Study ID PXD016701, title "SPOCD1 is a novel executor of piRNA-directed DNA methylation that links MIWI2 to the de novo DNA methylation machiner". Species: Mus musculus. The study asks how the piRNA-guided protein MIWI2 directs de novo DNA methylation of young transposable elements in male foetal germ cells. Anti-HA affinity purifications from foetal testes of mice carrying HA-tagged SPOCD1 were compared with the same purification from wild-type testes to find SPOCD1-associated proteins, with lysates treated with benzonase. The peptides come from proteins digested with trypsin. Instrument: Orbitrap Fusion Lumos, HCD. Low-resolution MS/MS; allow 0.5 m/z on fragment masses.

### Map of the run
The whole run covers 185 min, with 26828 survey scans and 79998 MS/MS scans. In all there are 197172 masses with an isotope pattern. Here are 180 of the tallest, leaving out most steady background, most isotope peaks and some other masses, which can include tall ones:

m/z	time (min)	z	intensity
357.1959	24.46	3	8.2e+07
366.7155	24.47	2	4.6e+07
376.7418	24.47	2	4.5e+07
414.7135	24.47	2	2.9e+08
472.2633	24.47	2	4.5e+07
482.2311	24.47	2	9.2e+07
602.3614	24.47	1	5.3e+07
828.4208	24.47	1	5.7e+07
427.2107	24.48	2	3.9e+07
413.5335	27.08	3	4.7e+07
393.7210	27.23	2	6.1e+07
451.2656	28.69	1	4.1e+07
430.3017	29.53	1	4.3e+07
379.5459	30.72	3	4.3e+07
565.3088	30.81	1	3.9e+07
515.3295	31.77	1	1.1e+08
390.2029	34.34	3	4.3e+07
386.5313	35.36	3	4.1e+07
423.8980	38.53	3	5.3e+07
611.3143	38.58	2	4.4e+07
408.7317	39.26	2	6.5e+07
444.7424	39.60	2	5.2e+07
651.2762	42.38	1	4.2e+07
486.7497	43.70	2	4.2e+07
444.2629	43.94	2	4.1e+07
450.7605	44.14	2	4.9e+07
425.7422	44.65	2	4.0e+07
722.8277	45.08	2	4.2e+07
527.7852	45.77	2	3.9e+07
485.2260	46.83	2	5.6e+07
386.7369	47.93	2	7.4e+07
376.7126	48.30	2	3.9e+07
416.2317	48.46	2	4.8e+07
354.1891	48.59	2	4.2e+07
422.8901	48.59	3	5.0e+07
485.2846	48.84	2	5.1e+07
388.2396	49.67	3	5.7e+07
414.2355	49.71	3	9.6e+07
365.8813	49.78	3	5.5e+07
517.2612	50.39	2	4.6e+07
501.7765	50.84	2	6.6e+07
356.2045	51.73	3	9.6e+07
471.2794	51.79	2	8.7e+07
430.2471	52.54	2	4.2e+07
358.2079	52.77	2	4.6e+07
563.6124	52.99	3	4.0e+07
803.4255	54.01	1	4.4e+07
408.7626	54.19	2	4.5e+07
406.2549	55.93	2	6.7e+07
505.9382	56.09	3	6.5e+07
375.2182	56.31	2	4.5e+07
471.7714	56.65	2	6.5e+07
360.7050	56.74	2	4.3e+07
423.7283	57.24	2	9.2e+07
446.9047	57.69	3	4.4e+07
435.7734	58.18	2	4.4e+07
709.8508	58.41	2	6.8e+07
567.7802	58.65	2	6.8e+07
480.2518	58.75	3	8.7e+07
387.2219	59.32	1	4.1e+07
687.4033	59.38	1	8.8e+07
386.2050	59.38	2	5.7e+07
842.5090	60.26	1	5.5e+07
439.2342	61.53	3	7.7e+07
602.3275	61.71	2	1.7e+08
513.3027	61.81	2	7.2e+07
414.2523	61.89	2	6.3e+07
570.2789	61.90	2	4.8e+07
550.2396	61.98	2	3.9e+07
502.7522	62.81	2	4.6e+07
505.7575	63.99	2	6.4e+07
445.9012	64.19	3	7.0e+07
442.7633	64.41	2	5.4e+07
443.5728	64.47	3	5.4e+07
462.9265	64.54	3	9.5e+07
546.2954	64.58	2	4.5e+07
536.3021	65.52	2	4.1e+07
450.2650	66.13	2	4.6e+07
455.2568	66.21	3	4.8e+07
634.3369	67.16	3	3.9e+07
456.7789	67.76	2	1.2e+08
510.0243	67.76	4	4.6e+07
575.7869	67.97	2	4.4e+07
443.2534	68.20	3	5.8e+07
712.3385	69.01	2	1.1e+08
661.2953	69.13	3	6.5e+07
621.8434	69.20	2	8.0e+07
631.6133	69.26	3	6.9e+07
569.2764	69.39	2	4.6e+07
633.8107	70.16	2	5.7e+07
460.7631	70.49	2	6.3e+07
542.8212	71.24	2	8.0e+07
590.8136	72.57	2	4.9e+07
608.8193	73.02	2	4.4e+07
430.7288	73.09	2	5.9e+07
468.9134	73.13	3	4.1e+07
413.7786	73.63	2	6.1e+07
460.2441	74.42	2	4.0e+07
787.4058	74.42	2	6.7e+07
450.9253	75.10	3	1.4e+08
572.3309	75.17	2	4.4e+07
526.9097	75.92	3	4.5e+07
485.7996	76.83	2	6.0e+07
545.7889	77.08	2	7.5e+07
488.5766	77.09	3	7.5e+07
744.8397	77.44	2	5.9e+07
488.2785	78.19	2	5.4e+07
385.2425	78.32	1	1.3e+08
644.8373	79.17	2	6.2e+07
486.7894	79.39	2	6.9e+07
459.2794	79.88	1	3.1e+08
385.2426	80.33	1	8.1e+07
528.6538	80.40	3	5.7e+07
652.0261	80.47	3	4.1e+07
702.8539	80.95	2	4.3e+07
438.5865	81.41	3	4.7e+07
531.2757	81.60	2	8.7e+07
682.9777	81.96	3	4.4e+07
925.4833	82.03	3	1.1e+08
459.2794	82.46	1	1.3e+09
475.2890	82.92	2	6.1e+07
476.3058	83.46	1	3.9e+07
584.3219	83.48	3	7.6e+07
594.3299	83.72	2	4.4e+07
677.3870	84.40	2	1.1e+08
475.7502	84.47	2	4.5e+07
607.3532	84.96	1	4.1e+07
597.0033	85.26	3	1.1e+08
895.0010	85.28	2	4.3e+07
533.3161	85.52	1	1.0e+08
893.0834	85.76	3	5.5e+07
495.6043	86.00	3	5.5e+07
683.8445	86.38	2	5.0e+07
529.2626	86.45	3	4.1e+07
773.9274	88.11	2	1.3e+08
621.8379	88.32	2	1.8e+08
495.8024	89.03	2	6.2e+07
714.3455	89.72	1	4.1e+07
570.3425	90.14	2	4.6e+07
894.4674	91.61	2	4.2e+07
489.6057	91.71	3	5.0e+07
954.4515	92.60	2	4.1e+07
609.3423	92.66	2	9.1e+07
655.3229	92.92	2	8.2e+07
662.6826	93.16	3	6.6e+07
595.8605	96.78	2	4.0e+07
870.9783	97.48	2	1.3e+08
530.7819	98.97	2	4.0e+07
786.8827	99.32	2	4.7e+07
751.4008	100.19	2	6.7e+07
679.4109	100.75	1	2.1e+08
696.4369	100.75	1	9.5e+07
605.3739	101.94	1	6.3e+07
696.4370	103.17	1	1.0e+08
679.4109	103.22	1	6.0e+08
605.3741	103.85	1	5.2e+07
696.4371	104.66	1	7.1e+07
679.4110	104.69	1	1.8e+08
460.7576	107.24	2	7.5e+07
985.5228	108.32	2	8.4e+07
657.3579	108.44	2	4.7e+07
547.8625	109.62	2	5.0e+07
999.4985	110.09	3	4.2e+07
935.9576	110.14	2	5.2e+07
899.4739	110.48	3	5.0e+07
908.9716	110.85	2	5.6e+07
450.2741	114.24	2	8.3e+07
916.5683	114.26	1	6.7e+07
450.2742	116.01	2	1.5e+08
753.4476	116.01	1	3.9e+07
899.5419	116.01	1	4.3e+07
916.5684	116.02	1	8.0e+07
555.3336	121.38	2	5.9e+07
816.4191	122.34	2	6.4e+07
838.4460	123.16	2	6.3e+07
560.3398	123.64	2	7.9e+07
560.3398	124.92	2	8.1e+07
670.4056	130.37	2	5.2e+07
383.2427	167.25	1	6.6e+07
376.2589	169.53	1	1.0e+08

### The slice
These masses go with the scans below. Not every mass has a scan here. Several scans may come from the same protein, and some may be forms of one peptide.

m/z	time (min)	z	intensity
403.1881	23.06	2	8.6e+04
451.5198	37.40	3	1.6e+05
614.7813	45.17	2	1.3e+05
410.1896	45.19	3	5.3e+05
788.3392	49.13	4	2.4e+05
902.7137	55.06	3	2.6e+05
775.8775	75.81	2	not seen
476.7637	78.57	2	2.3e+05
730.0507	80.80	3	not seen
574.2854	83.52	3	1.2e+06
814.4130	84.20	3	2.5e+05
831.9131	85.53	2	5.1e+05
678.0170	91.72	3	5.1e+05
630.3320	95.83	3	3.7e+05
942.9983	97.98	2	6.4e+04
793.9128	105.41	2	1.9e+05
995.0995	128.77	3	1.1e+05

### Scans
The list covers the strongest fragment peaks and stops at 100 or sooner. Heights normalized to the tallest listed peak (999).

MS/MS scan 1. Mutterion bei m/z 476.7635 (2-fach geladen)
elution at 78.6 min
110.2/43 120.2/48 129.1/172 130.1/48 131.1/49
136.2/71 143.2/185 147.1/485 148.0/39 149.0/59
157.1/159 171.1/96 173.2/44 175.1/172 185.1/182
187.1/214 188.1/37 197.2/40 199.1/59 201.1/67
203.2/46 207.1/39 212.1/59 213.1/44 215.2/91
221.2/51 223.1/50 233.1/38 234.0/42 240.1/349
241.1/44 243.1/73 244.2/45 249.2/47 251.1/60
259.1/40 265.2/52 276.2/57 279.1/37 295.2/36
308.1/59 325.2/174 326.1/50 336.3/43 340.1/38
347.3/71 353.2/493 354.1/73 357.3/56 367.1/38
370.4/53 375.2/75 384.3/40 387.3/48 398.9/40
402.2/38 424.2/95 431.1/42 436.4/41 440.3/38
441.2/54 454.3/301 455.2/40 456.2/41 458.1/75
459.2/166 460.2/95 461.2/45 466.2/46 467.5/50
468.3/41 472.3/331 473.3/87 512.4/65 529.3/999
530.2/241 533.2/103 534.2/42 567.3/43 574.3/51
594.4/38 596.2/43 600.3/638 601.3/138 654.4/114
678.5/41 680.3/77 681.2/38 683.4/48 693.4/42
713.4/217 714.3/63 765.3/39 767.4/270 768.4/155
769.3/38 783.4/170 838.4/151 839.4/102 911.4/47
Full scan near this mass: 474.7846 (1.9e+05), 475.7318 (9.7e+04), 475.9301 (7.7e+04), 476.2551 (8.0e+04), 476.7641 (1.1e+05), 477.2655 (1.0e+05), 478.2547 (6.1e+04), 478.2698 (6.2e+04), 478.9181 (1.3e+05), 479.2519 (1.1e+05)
Best candidate: (pyro)-QQLAGPSLR
Confidence: high, 99%
What each peak is: 175.1 y1 +R; 375.2 y3 +SL; 472.3 y4 +P; 529.3 y5 +G; 600.3 y6 +A; 713.4 y7 +L; 240.1 b2 +(pyro)-QQ; 353.2 b3 +L; 424.2 b4 +A; 157.1 y1-18; 223.1 b2-17; 212.1 a2; 325.2 a3; 354.1 b3 iso1; 473.3 y4 iso1; 530.2 y5 iso1; 601.3 y6 iso1; 714.3 y7 iso1

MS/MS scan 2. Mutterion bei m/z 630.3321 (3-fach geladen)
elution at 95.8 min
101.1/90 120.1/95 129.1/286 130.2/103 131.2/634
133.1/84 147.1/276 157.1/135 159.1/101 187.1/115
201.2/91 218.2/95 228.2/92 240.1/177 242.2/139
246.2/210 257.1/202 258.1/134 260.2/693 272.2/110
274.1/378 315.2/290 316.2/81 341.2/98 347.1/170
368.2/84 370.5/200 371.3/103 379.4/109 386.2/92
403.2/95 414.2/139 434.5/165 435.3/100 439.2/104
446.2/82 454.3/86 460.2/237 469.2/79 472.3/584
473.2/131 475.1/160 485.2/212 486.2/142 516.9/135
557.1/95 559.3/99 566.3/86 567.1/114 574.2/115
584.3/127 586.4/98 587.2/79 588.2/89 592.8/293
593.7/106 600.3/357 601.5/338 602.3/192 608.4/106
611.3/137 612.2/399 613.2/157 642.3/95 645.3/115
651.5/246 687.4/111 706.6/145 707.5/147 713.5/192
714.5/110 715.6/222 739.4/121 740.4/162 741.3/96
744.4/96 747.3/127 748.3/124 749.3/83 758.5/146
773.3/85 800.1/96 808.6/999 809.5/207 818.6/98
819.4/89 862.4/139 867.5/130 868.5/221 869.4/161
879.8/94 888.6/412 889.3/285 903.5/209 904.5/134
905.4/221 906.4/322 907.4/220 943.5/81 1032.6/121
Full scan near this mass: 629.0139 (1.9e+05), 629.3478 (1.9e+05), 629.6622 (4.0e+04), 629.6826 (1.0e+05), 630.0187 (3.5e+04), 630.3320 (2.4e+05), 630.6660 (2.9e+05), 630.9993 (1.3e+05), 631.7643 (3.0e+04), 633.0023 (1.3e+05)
Best candidate: LC(cam)GEQVAVEW(kyn)LKPDLK
Confidence: fairly high, 90%
What each peak is: 147.1 y1 +K; 260.2 y2 +L; 472.3 y4 +PD; 600.3 y5 +K; 713.5 y6 +L; 903.5 y7 +W(kyn); 1032.6 y8 +E; 516.9 y8^2; 566.3 y9^2 +V; 601.5 y10^2 +A; 651.5 y11^2 +V; 715.6 y12^2 +Q; 808.6 y14^2 +GE; 888.6 y15^2 +C(cam); 274.1 b2 +LC(cam); 460.2 b4 +GE; 588.2 b5 +Q; 687.4 b6 +V; 645.3 b11^2; 129.1 y1-18; 242.2 y2-18; 454.3 y4-18; 740.4 b7-18; 246.2 a2; 473.2 y4 iso1; 714.5 y6 iso1; 741.3 b7-18 iso1; 904.5 y7 iso1

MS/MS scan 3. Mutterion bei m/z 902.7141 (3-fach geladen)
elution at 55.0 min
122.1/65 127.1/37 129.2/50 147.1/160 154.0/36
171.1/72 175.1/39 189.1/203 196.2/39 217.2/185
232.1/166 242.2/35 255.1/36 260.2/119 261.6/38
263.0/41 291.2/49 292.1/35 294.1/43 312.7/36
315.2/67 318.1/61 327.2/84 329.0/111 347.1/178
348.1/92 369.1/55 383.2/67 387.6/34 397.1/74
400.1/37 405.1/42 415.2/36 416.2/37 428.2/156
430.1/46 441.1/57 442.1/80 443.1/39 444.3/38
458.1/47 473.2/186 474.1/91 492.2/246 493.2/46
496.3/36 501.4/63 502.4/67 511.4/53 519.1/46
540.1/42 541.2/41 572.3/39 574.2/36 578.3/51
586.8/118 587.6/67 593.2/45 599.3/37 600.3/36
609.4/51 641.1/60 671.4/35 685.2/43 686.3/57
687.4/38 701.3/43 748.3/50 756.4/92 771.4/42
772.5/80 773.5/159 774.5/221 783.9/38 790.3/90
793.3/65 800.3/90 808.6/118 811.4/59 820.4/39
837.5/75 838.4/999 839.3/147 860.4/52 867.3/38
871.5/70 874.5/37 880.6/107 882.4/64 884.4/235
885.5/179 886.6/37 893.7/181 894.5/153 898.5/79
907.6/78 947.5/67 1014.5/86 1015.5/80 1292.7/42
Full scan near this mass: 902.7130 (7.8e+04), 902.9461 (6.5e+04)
Best candidate: SETSASDNTETYQEDTSSSGHPTFK
Confidence: high, 99%
What each peak is: 147.1 y1 +K; 294.1 y2 +F; 492.2 y4 +PT; 686.3 y6 +GH; 773.5 y7 +S; 860.4 y8 +S; 947.5 y9 +S; 1292.7 y12 +EDT; 907.6 y16^2; 217.2 b2 +SE; 318.1 b3 +T; 405.1 b4 +S; 772.5 b14^2; 880.6 b16^2 +DT; 129.2 y1-18; 756.4 y7-17; 189.1 a2; 493.2 y4 iso1

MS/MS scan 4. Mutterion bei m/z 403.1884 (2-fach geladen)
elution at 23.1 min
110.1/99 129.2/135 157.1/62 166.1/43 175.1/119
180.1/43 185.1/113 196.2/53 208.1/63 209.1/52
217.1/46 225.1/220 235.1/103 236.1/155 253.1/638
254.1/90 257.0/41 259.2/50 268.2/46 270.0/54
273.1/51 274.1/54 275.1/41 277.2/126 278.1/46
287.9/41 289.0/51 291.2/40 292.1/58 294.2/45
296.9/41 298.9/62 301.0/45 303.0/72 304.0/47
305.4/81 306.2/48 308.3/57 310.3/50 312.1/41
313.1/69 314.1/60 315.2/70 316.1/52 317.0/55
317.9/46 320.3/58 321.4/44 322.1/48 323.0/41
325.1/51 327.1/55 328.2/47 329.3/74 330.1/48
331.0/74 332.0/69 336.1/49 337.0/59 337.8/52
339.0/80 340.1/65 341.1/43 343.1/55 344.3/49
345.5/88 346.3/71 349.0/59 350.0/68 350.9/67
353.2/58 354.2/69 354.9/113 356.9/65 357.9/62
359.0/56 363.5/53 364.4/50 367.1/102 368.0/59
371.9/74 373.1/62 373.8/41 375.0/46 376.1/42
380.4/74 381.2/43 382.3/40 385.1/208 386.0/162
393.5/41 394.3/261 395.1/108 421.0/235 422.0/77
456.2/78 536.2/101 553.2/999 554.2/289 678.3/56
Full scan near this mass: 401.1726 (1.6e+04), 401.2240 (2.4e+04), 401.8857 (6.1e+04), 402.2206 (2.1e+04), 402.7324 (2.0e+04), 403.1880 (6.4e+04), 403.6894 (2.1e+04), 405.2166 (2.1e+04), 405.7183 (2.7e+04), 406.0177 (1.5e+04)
Best candidate: DHPGHSR
Confidence: fairly high, 90%
What each peak is: 175.1 y1 +R; 553.2 y5; 277.2 y5^2; 253.1 b2 +DH; 536.2 y5-17; 235.1 b2-18; 225.1 a2; 322.1 a3; 394.3 parent-18^2; 110.1 imm H; 554.2 y5 iso1

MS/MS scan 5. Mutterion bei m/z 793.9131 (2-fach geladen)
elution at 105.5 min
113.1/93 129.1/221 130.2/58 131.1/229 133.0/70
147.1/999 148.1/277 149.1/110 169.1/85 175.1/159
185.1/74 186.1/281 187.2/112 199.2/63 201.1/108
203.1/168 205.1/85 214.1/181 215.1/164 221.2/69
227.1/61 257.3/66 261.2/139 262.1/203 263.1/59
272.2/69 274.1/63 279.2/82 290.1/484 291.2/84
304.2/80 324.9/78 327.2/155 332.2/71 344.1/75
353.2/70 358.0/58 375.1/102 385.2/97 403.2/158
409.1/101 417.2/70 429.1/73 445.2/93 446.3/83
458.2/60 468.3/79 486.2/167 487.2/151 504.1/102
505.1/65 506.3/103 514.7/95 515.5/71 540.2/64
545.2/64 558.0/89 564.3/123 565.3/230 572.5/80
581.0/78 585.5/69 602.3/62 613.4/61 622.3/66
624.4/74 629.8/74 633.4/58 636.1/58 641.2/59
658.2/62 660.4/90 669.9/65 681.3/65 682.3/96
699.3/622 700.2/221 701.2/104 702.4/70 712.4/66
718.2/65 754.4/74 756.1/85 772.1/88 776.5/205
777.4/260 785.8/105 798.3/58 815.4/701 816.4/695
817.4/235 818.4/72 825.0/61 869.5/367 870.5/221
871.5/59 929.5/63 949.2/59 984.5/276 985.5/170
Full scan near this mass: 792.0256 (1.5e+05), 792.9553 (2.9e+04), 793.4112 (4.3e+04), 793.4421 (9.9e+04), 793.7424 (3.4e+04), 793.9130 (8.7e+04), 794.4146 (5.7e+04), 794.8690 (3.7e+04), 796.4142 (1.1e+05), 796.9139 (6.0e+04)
Best candidate: C(cam)ELTVDGLPLSLNR
Confidence: high, 99%
What each peak is: 175.1 y1 +R; 602.3 y5; 699.3 y6 +P; 869.5 y8 +GL; 984.5 y9 +D; 290.1 b2 +C(cam)E; 403.2 b3 +L; 504.1 b4 +T; 681.3 y6-18; 385.2 b3-18; 486.2 b4-18; 133.0 a1; 262.1 a2; 375.1 a3; 870.5 y8 iso1

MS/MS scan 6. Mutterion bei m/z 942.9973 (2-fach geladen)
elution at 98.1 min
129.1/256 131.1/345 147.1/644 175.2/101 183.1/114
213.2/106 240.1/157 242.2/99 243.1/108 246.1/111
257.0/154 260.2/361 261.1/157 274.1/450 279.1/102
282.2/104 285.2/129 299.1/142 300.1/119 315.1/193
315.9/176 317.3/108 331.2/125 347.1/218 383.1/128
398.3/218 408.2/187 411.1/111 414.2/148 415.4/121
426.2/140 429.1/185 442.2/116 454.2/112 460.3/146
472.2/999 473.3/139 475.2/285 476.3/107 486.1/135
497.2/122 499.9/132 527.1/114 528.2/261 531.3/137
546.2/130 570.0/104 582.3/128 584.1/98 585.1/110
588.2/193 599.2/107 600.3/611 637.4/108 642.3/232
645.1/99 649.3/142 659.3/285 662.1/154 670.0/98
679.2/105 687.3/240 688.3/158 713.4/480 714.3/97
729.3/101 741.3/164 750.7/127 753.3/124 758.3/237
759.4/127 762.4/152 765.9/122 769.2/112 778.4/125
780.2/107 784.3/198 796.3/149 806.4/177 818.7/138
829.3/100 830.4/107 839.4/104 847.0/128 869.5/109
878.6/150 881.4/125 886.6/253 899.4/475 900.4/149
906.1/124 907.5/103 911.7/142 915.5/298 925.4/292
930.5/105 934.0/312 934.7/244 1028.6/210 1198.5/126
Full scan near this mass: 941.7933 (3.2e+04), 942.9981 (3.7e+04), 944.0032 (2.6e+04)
Compared with scan 2, the neutral mass is about 3.99 Da lighter. Recurring here: scan 2's b4, b5, b6, y1, y2, y4, y5 and y6. Shifted by that mass, divided by the ion's charge: that scan's y7 to 899.4, y8 to 1028.6, y11^2 to 649.3, y14^2 to 806.4.
Best candidate: LC(cam)GEQVAVEWLKPDLK
Confidence: high, 99%
What each peak is: 147.1 y1 +K; 260.2 y2 +L; 472.2 y4 +PD; 600.3 y5 +K; 713.4 y6 +L; 899.4 y7 +W; 1028.6 y8 +E; 649.3 y11^2 +VAV; 806.4 y14^2 +GEQ; 274.1 b2 +LC(cam); 331.2 b3 +G; 460.3 b4 +E; 588.2 b5 +Q; 687.3 b6 +V; 758.3 b7 +A; 242.2 y2-18; 243.1 y2-17; 582.3 y5-18; 442.2 b4-18; 741.3 b7-17; 839.4 b8-18; 246.1 a2; 659.3 a6; 934.0 parent-18^2; 473.3 y4 iso1; 714.3 y6 iso1; 759.4 b7 iso1; 900.4 y7 iso1

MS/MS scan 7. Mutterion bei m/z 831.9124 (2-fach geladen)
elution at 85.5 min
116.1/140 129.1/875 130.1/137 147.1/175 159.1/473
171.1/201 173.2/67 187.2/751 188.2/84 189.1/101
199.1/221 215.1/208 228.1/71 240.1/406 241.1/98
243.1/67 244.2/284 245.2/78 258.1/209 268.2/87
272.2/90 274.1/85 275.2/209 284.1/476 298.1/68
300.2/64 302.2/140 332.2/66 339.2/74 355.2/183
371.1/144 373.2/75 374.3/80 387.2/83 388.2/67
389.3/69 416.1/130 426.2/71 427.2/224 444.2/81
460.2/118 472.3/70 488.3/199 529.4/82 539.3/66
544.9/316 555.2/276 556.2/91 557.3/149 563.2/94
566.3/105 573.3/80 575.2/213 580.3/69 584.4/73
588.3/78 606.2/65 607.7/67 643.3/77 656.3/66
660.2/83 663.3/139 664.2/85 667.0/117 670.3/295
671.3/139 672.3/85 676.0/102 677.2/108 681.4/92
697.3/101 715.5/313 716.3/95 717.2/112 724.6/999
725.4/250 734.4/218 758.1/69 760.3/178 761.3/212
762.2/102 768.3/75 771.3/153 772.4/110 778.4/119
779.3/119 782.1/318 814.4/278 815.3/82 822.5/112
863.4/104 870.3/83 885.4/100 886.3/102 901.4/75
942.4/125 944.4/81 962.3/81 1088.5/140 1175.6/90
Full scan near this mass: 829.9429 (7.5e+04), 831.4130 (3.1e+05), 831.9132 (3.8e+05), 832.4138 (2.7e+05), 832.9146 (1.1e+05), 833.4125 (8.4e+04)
Best candidate: TSLWSPGAEAGTMVKQ
Confidence: high, 99%
What each peak is: 147.1 y1 +Q; 275.2 y2 +K; 374.3 y3 +V; 606.2 y5 +TM; 663.3 y6 +G; 734.4 y7 +A; 863.4 y8 +E; 1088.5 y11 +PGA; 544.9 y11^2; 1175.6 y12 +S; 681.4 y13^2 +W; 189.1 b2 +TS; 302.2 b3 +L; 488.3 b4 +W; 575.2 b5 +S; 129.1 y1-18; 258.1 y2-17; 171.1 b2-18; 284.1 b3-18; 557.3 b5-18; 274.1 a3; 460.2 a4; 901.4 a9; 159.1 imm W

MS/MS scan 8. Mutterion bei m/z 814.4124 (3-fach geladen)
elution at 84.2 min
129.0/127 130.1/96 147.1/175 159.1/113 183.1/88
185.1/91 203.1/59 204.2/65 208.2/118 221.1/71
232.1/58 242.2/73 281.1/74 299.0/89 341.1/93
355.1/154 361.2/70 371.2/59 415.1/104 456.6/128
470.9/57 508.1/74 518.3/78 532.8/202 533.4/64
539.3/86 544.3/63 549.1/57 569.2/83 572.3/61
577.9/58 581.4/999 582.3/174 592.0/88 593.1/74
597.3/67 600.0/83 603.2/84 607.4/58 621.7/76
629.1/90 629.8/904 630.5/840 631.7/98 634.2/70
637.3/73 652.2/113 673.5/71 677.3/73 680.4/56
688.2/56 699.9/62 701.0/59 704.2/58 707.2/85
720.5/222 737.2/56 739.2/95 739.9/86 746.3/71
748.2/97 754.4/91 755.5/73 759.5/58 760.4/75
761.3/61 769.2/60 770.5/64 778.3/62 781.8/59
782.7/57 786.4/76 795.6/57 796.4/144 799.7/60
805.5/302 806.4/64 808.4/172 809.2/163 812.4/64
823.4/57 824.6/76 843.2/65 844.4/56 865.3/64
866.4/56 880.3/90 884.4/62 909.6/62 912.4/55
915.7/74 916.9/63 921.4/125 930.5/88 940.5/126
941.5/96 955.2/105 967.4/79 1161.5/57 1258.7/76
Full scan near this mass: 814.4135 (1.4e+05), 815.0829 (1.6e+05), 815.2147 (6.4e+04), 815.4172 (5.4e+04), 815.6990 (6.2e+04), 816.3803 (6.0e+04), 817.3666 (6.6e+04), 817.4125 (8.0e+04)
Best candidate: KYGGPPPGWVGSPPPSGSEVYIGR
Confidence: high, 99%
What each peak is: 232.1 y2 +GR; 607.4 y5 +VYI; 823.4 y7 +SE; 880.3 y8 +G; 532.8 y10^2 +PS; 1161.5 y11 +P; 581.4 y11^2; 1258.7 y12 +P; 629.8 y12^2; 673.5 y13^2 +S; 921.4 y18^2; 754.4 b8; 940.5 b9 +W; 805.5 y7-18; 808.4 parent-18^3; 159.1 imm W; 941.5 b9 iso1

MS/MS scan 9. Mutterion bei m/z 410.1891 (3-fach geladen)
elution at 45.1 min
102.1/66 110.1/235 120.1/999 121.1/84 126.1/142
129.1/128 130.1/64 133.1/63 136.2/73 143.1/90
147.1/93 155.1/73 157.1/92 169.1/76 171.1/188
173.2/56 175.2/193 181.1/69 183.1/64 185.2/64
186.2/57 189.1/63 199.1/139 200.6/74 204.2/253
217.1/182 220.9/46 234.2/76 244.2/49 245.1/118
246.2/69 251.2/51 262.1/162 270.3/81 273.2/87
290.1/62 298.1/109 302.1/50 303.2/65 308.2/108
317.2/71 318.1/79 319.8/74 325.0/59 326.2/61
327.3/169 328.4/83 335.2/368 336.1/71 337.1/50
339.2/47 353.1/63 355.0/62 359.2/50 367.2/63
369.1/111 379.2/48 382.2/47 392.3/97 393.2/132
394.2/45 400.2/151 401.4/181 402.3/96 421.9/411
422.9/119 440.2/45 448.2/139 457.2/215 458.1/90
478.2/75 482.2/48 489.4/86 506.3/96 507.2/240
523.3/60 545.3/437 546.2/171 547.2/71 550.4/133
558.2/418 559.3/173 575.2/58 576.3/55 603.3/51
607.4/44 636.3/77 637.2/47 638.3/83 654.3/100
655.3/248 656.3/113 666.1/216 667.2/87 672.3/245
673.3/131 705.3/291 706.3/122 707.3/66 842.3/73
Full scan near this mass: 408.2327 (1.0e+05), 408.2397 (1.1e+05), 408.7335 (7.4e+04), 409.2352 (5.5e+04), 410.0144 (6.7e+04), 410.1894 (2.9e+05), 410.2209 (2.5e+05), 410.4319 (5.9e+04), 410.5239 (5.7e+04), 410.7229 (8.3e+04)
Best candidate: ESGIHC(cam)PLC(cam)R
Confidence: high, 99%
What each peak is: 175.2 y1 +R; 335.2 y2 +C(cam); 448.2 y3 +L; 545.3 y4 +P; 273.2 y4^2; 705.3 y5 +C(cam); 353.1 y5^2; 842.3 y6 +H; 421.9 y6^2; 478.2 y7^2 +I; 550.4 y9^2 +SG; 217.1 b2 +ES; 157.1 y1-18; 318.1 y2-17; 506.3 b5-18; 102.1 a1; 189.1 a2; 110.1 imm H; 546.2 y4 iso1; 706.3 y5 iso1

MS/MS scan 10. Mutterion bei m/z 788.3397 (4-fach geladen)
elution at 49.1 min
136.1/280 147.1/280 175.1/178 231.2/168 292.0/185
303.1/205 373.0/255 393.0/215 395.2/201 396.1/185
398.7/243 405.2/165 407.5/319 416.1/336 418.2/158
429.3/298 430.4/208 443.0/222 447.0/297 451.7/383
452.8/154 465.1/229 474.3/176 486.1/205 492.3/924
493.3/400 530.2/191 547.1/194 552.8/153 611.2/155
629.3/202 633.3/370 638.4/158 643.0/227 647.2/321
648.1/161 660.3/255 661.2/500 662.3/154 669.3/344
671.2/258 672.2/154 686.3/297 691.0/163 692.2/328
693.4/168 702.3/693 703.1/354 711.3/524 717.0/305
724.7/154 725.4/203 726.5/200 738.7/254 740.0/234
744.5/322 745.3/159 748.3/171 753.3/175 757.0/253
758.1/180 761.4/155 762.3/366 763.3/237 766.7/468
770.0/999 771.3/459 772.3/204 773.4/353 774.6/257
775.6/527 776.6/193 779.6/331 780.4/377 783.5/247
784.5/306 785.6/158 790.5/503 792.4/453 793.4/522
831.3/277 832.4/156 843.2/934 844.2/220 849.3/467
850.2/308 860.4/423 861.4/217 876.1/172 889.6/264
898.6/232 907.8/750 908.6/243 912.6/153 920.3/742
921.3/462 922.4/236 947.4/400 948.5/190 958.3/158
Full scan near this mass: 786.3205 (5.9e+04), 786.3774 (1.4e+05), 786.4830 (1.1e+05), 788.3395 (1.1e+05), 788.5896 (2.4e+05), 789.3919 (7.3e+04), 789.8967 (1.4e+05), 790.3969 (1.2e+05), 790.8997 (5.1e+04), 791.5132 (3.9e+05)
Compared with scan 3, the neutral mass is about 444.21 Da heavier. The peaks in common include scan 3's y4, y6, y7, y8, y9 and y16^2. Shifted by that mass: that scan's b2 to 661.2 (b6 here), b3 to 762.3 (b7 here), b4 to 849.3 (b8 here).
Best candidate: SSNRSETSASDNTETYQEDTSSSGHPTFK
Confidence: high, 99%
What each peak is: 395.2 y3 +TFK; 492.3 y4 +P; 629.3 y5 +H; 686.3 y6 +G; 773.4 y7 +S; 860.4 y8 +S; 947.4 y9 +S; 792.4 y14^2; 843.2 y15^2 +T; 907.8 y16^2 +E; 661.2 b6; 762.3 b7 +T; 849.3 b8 +S; 920.3 b9 +A; 784.5 b15^2; 831.3 b8-18; 147.1 y1 or a2; 669.3 b13^2 or y6-17; 136.1 imm Y; 493.3 y4 iso1; 662.3 b6 iso1; 850.2 b8 iso1; 861.4 y8 iso1; 921.3 b9 iso1; 948.5 y9 iso1

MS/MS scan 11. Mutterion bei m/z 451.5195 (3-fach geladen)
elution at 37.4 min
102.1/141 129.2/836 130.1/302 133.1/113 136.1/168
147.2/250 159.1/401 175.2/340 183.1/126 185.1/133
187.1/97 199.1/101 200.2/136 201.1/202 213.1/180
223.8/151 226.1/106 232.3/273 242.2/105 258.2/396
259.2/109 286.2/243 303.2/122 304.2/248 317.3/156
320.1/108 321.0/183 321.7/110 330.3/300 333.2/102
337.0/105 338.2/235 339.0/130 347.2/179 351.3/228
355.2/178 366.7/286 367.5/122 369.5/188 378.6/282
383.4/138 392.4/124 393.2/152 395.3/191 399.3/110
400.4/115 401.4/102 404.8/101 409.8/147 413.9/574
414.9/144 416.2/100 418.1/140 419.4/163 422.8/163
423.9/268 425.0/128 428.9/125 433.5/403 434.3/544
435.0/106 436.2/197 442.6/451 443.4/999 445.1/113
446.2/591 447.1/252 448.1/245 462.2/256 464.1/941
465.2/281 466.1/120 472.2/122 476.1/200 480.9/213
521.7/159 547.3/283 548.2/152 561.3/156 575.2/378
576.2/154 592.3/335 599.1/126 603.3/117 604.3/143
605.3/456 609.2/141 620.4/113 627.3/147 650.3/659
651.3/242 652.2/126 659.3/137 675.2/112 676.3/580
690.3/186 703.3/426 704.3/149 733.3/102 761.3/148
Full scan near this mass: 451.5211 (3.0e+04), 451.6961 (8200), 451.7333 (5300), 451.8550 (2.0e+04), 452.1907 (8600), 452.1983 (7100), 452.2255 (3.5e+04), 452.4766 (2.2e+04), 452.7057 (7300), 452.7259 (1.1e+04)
Best candidate: REC(cam)EQWC(cam)ER
Confidence: high, 99%
What each peak is: 175.2 y1 +R; 304.2 y2 +E; 464.1 y3 +C(cam); 650.3 y4 +W; 446.2 b3 +REC(cam); 575.2 b4 +E; 703.3 b5 +Q; 129.2 a1; 258.2 a2; 418.1 a3; 445.1 b6^2 or y6-18^2; 159.1 imm W; 465.2 y3 iso1; 576.2 b4 iso1; 651.3 y4 iso1; 704.3 b5 iso1

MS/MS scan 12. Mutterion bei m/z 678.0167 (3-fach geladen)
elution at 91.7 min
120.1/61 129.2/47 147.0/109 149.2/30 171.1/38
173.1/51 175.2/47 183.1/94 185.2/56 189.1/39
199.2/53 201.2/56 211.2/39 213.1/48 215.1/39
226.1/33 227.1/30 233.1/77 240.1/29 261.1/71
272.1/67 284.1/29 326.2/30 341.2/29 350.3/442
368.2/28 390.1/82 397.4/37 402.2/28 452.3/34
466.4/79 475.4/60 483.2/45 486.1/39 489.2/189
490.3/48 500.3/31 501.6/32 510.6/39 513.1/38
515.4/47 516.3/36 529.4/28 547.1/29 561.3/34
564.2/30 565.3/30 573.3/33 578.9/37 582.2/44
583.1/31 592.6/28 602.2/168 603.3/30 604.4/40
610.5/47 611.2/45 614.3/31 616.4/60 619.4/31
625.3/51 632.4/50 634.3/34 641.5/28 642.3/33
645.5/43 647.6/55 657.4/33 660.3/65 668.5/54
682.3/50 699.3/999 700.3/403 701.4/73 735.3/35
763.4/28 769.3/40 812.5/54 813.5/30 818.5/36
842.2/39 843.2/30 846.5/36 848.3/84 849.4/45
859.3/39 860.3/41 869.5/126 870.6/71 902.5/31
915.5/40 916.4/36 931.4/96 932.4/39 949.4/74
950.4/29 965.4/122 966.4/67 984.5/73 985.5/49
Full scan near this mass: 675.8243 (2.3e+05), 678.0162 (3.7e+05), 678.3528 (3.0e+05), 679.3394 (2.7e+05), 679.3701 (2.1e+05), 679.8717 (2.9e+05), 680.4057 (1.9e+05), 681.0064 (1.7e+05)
Compared with scan 5, the neutral mass is about 445.22 Da heavier. Shared peaks include that scan's y1, y6, y8 and y9. Shifted by that mass: scan 5's b2 to 735.3 (b6 here), b3 to 848.3 (b7 here), b4 to 949.4 (b8 here).
Best candidate: STEKC(cam)ELTVDGLPLSLNR
Confidence: high, 99%
What each peak is: 175.2 y1 +R; 402.2 y3 +LN; 489.2 y4 +S; 699.3 y6 +PL; 350.3 y6^2; 812.5 y7 +L; 869.5 y8 +G; 984.5 y9 +D; 189.1 b2 +ST; 735.3 b6; 848.3 b7 +L; 949.4 b8 +T; 931.4 b8-18; 490.3 y4 iso1; 700.3 y6 iso1; 813.5 y7 iso1; 849.4 b7 iso1; 870.6 y8 iso1; 950.4 b8 iso1; 985.5 y9 iso1

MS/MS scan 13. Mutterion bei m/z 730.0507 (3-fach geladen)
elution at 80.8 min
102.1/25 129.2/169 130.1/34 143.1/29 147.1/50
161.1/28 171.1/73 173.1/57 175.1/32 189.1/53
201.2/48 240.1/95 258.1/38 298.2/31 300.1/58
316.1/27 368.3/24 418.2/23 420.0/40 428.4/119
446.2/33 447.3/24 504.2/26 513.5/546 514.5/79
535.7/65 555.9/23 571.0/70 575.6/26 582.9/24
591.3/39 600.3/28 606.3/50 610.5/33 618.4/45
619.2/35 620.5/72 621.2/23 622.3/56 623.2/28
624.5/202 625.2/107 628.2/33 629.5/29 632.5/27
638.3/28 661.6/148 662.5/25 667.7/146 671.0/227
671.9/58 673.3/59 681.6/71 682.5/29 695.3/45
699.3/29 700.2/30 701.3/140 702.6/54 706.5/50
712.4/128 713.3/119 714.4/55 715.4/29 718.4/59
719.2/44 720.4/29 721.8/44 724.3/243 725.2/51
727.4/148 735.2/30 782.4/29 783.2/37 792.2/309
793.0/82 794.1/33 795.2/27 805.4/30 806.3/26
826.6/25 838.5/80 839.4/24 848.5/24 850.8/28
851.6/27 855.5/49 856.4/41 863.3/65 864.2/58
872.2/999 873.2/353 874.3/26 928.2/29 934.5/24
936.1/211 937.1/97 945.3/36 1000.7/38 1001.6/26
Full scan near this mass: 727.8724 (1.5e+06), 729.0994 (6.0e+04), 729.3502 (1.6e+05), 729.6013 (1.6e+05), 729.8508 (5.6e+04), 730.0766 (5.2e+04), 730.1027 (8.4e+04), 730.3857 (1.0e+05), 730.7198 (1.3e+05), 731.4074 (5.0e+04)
Relative to scan 12, this peptide measures about 156.10 Da heavier. Recurring here: scan 12's b2, b7 and y1. Moved by the same mass: that scan's y6 to 855.5 (y7 here).
Best candidate: STEKC(cam)ELTVDGLPLSLNRR
Confidence: high, 99%
What each peak is: 175.1 y1 +R; 855.5 y7; 513.5 y9^2 +GL; 671.0 y12^2 +TVD; 727.4 y13^2 +L; 792.2 y14^2 +E; 872.2 y15^2 +C(cam); 936.1 y16^2 +K; 624.5 y16^3; 701.3 y18^3 +TE; 189.1 b2 +ST; 446.2 b4 +EK; 606.3 b5 +C(cam); 848.5 b7 +EL; 838.5 y7-17; 667.7 b12^2 or y17^3; 724.3 parent-18^3; 839.4 y7-17 iso1

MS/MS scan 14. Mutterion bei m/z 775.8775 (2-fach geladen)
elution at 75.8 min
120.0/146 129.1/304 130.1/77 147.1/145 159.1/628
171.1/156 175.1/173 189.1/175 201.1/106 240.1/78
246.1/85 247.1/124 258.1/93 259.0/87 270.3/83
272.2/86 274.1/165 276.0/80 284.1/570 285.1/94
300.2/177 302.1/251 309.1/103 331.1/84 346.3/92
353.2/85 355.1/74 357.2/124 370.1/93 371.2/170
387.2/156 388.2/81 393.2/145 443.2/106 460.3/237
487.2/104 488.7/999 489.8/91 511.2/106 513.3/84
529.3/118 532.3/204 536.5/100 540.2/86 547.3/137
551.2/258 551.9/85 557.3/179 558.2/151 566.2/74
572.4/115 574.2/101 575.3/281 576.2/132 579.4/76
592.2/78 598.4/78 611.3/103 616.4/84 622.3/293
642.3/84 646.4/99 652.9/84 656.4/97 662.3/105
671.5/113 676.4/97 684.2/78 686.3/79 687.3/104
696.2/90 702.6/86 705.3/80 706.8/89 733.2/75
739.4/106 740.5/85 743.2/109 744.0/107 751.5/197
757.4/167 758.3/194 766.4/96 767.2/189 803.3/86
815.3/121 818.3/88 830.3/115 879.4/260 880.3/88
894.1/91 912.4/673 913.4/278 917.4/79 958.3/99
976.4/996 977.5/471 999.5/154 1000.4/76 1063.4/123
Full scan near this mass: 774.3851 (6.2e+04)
Relative to scan 7, this peptide measures about 112.07 Da lighter. Recurring here: scan 7's b2, b3 and b5. Shifted by that mass, divided by the ion's charge: that scan's y6 to 551.2 (y5 here), y7 to 622.3 (y6 here), y8 to 751.5 (y7 here), y11 to 976.4 (y10 here), y11^2 to 488.7 (y10^2 here).
Best candidate: TSLWSPGAEAGTM(ox)VK
Confidence: high, 99%
What each peak is: 147.1 y1 +K; 246.1 y2 +V; 393.2 y3 +M(ox); 551.2 y5 +GT; 622.3 y6 +A; 751.5 y7 +E; 879.4 y9 +GA; 976.4 y10 +P; 488.7 y10^2; 1063.4 y11 +S; 532.3 y11^2; 189.1 b2 +TS; 302.1 b3 +L; 575.3 b5 +WS; 1000.4 b10; 129.1 y1-18; 733.2 y7-18; 171.1 b2-18; 284.1 b3-18; 557.3 b5-18; 274.1 a3; 460.3 a4; 547.3 a5; 159.1 imm W; 576.2 b5 iso1; 880.3 y9 iso1; 977.5 y10 iso1

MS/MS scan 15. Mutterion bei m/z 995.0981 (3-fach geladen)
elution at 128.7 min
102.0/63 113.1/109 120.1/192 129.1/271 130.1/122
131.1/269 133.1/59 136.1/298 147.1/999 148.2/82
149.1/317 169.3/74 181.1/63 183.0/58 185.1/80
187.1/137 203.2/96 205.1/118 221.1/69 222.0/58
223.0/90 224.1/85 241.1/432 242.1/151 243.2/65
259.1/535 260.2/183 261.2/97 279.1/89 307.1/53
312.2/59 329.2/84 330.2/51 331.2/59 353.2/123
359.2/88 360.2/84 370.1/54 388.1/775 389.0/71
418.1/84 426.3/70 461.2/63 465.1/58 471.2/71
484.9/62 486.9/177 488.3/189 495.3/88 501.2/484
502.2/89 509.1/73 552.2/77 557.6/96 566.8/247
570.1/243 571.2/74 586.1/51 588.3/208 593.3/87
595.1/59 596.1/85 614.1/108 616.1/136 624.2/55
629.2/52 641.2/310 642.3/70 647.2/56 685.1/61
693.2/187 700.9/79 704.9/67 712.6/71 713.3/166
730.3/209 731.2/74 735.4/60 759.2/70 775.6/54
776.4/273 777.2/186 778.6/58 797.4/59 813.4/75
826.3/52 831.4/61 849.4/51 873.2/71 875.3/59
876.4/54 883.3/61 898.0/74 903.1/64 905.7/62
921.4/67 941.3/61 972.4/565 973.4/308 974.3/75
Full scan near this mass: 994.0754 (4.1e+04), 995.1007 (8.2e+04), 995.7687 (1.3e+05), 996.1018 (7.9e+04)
Best candidate: (ac)-SEELSAATSYTEDDFYC(cam)PVC(cam)QEVLK
Confidence: high, 99%
What each peak is: 147.1 y1 +K; 260.2 y2 +L; 359.2 y3 +V; 488.3 y4 +E; 776.4 y6 +C(cam)Q; 972.4 y8 +PV; 486.9 y8^2; 566.8 y9^2 +C(cam); 259.1 b2 +(ac)-SE; 388.1 b3 +E; 501.2 b4 +L; 588.3 b5 +S; 730.3 b7 +AA; 831.4 b8 +T; 129.1 y1-18; 471.2 y4-17; 241.1 b2-18; 370.1 b3-18; 570.1 b5-18; 641.2 b6-18; 813.4 b8-18; 102.0 a1; 120.1 imm F; 136.1 imm Y; 389.0 b3 iso1; 502.2 b4 iso1; 571.2 b5-18 iso1; 642.3 b6-18 iso1; 731.2 b7 iso1; 973.4 y8 iso1

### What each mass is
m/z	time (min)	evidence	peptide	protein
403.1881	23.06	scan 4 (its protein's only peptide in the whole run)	DHPGHSR	Ccnl2 (rests on one peptide)
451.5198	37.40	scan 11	REC(cam)EQWC(cam)ER	Dnd1
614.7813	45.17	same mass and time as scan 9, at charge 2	ESGIHC(cam)PLC(cam)R	Rnf138
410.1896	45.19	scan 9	ESGIHC(cam)PLC(cam)R	Rnf138
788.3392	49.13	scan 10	SSNRSETSASDNTETYQEDTSSSGHPTFK	Rnf138
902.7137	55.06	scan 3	SETSASDNTETYQEDTSSSGHPTFK	Rnf138
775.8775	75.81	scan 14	TSLWSPGAEAGTM(ox)VK	Dnd1
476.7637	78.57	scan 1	(pyro)-QQLAGPSLR	Dnd1
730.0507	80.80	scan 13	STEKC(cam)ELTVDGLPLSLNRR	Dnd1
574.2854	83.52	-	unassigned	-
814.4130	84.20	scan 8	KYGGPPPGWVGSPPPSGSEVYIGR	Dnd1
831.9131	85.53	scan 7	TSLWSPGAEAGTMVKQ	Dnd1
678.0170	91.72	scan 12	STEKC(cam)ELTVDGLPLSLNR	Dnd1
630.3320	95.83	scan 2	LC(cam)GEQVAVEW(kyn)LKPDLK	Dnd1
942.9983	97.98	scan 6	LC(cam)GEQVAVEWLKPDLK	Dnd1
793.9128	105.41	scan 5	C(cam)ELTVDGLPLSLNR	Dnd1
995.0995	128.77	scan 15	(ac)-SEELSAATSYTEDDFYC(cam)PVC(cam)QEVLK	Rnf138

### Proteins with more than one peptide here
- Scans 1, 2, 5, 6, 7, 8, 11, 12, 13 and 14: 9 peptides of Dead end protein homolog 1 (Dnd1, Q6VY05). These scans cover residues 5-13, 41-64, 134-152, 206-221, 226-234 and 337-352 of its 352 residues.
- Scans 3, 9, 10 and 15: 4 peptides of E3 ubiquitin-protein ligase RNF138 (Rnf138, Q9CQE0). These scans cover residues 2-26, 49-58 and 130-158 of its 245 residues.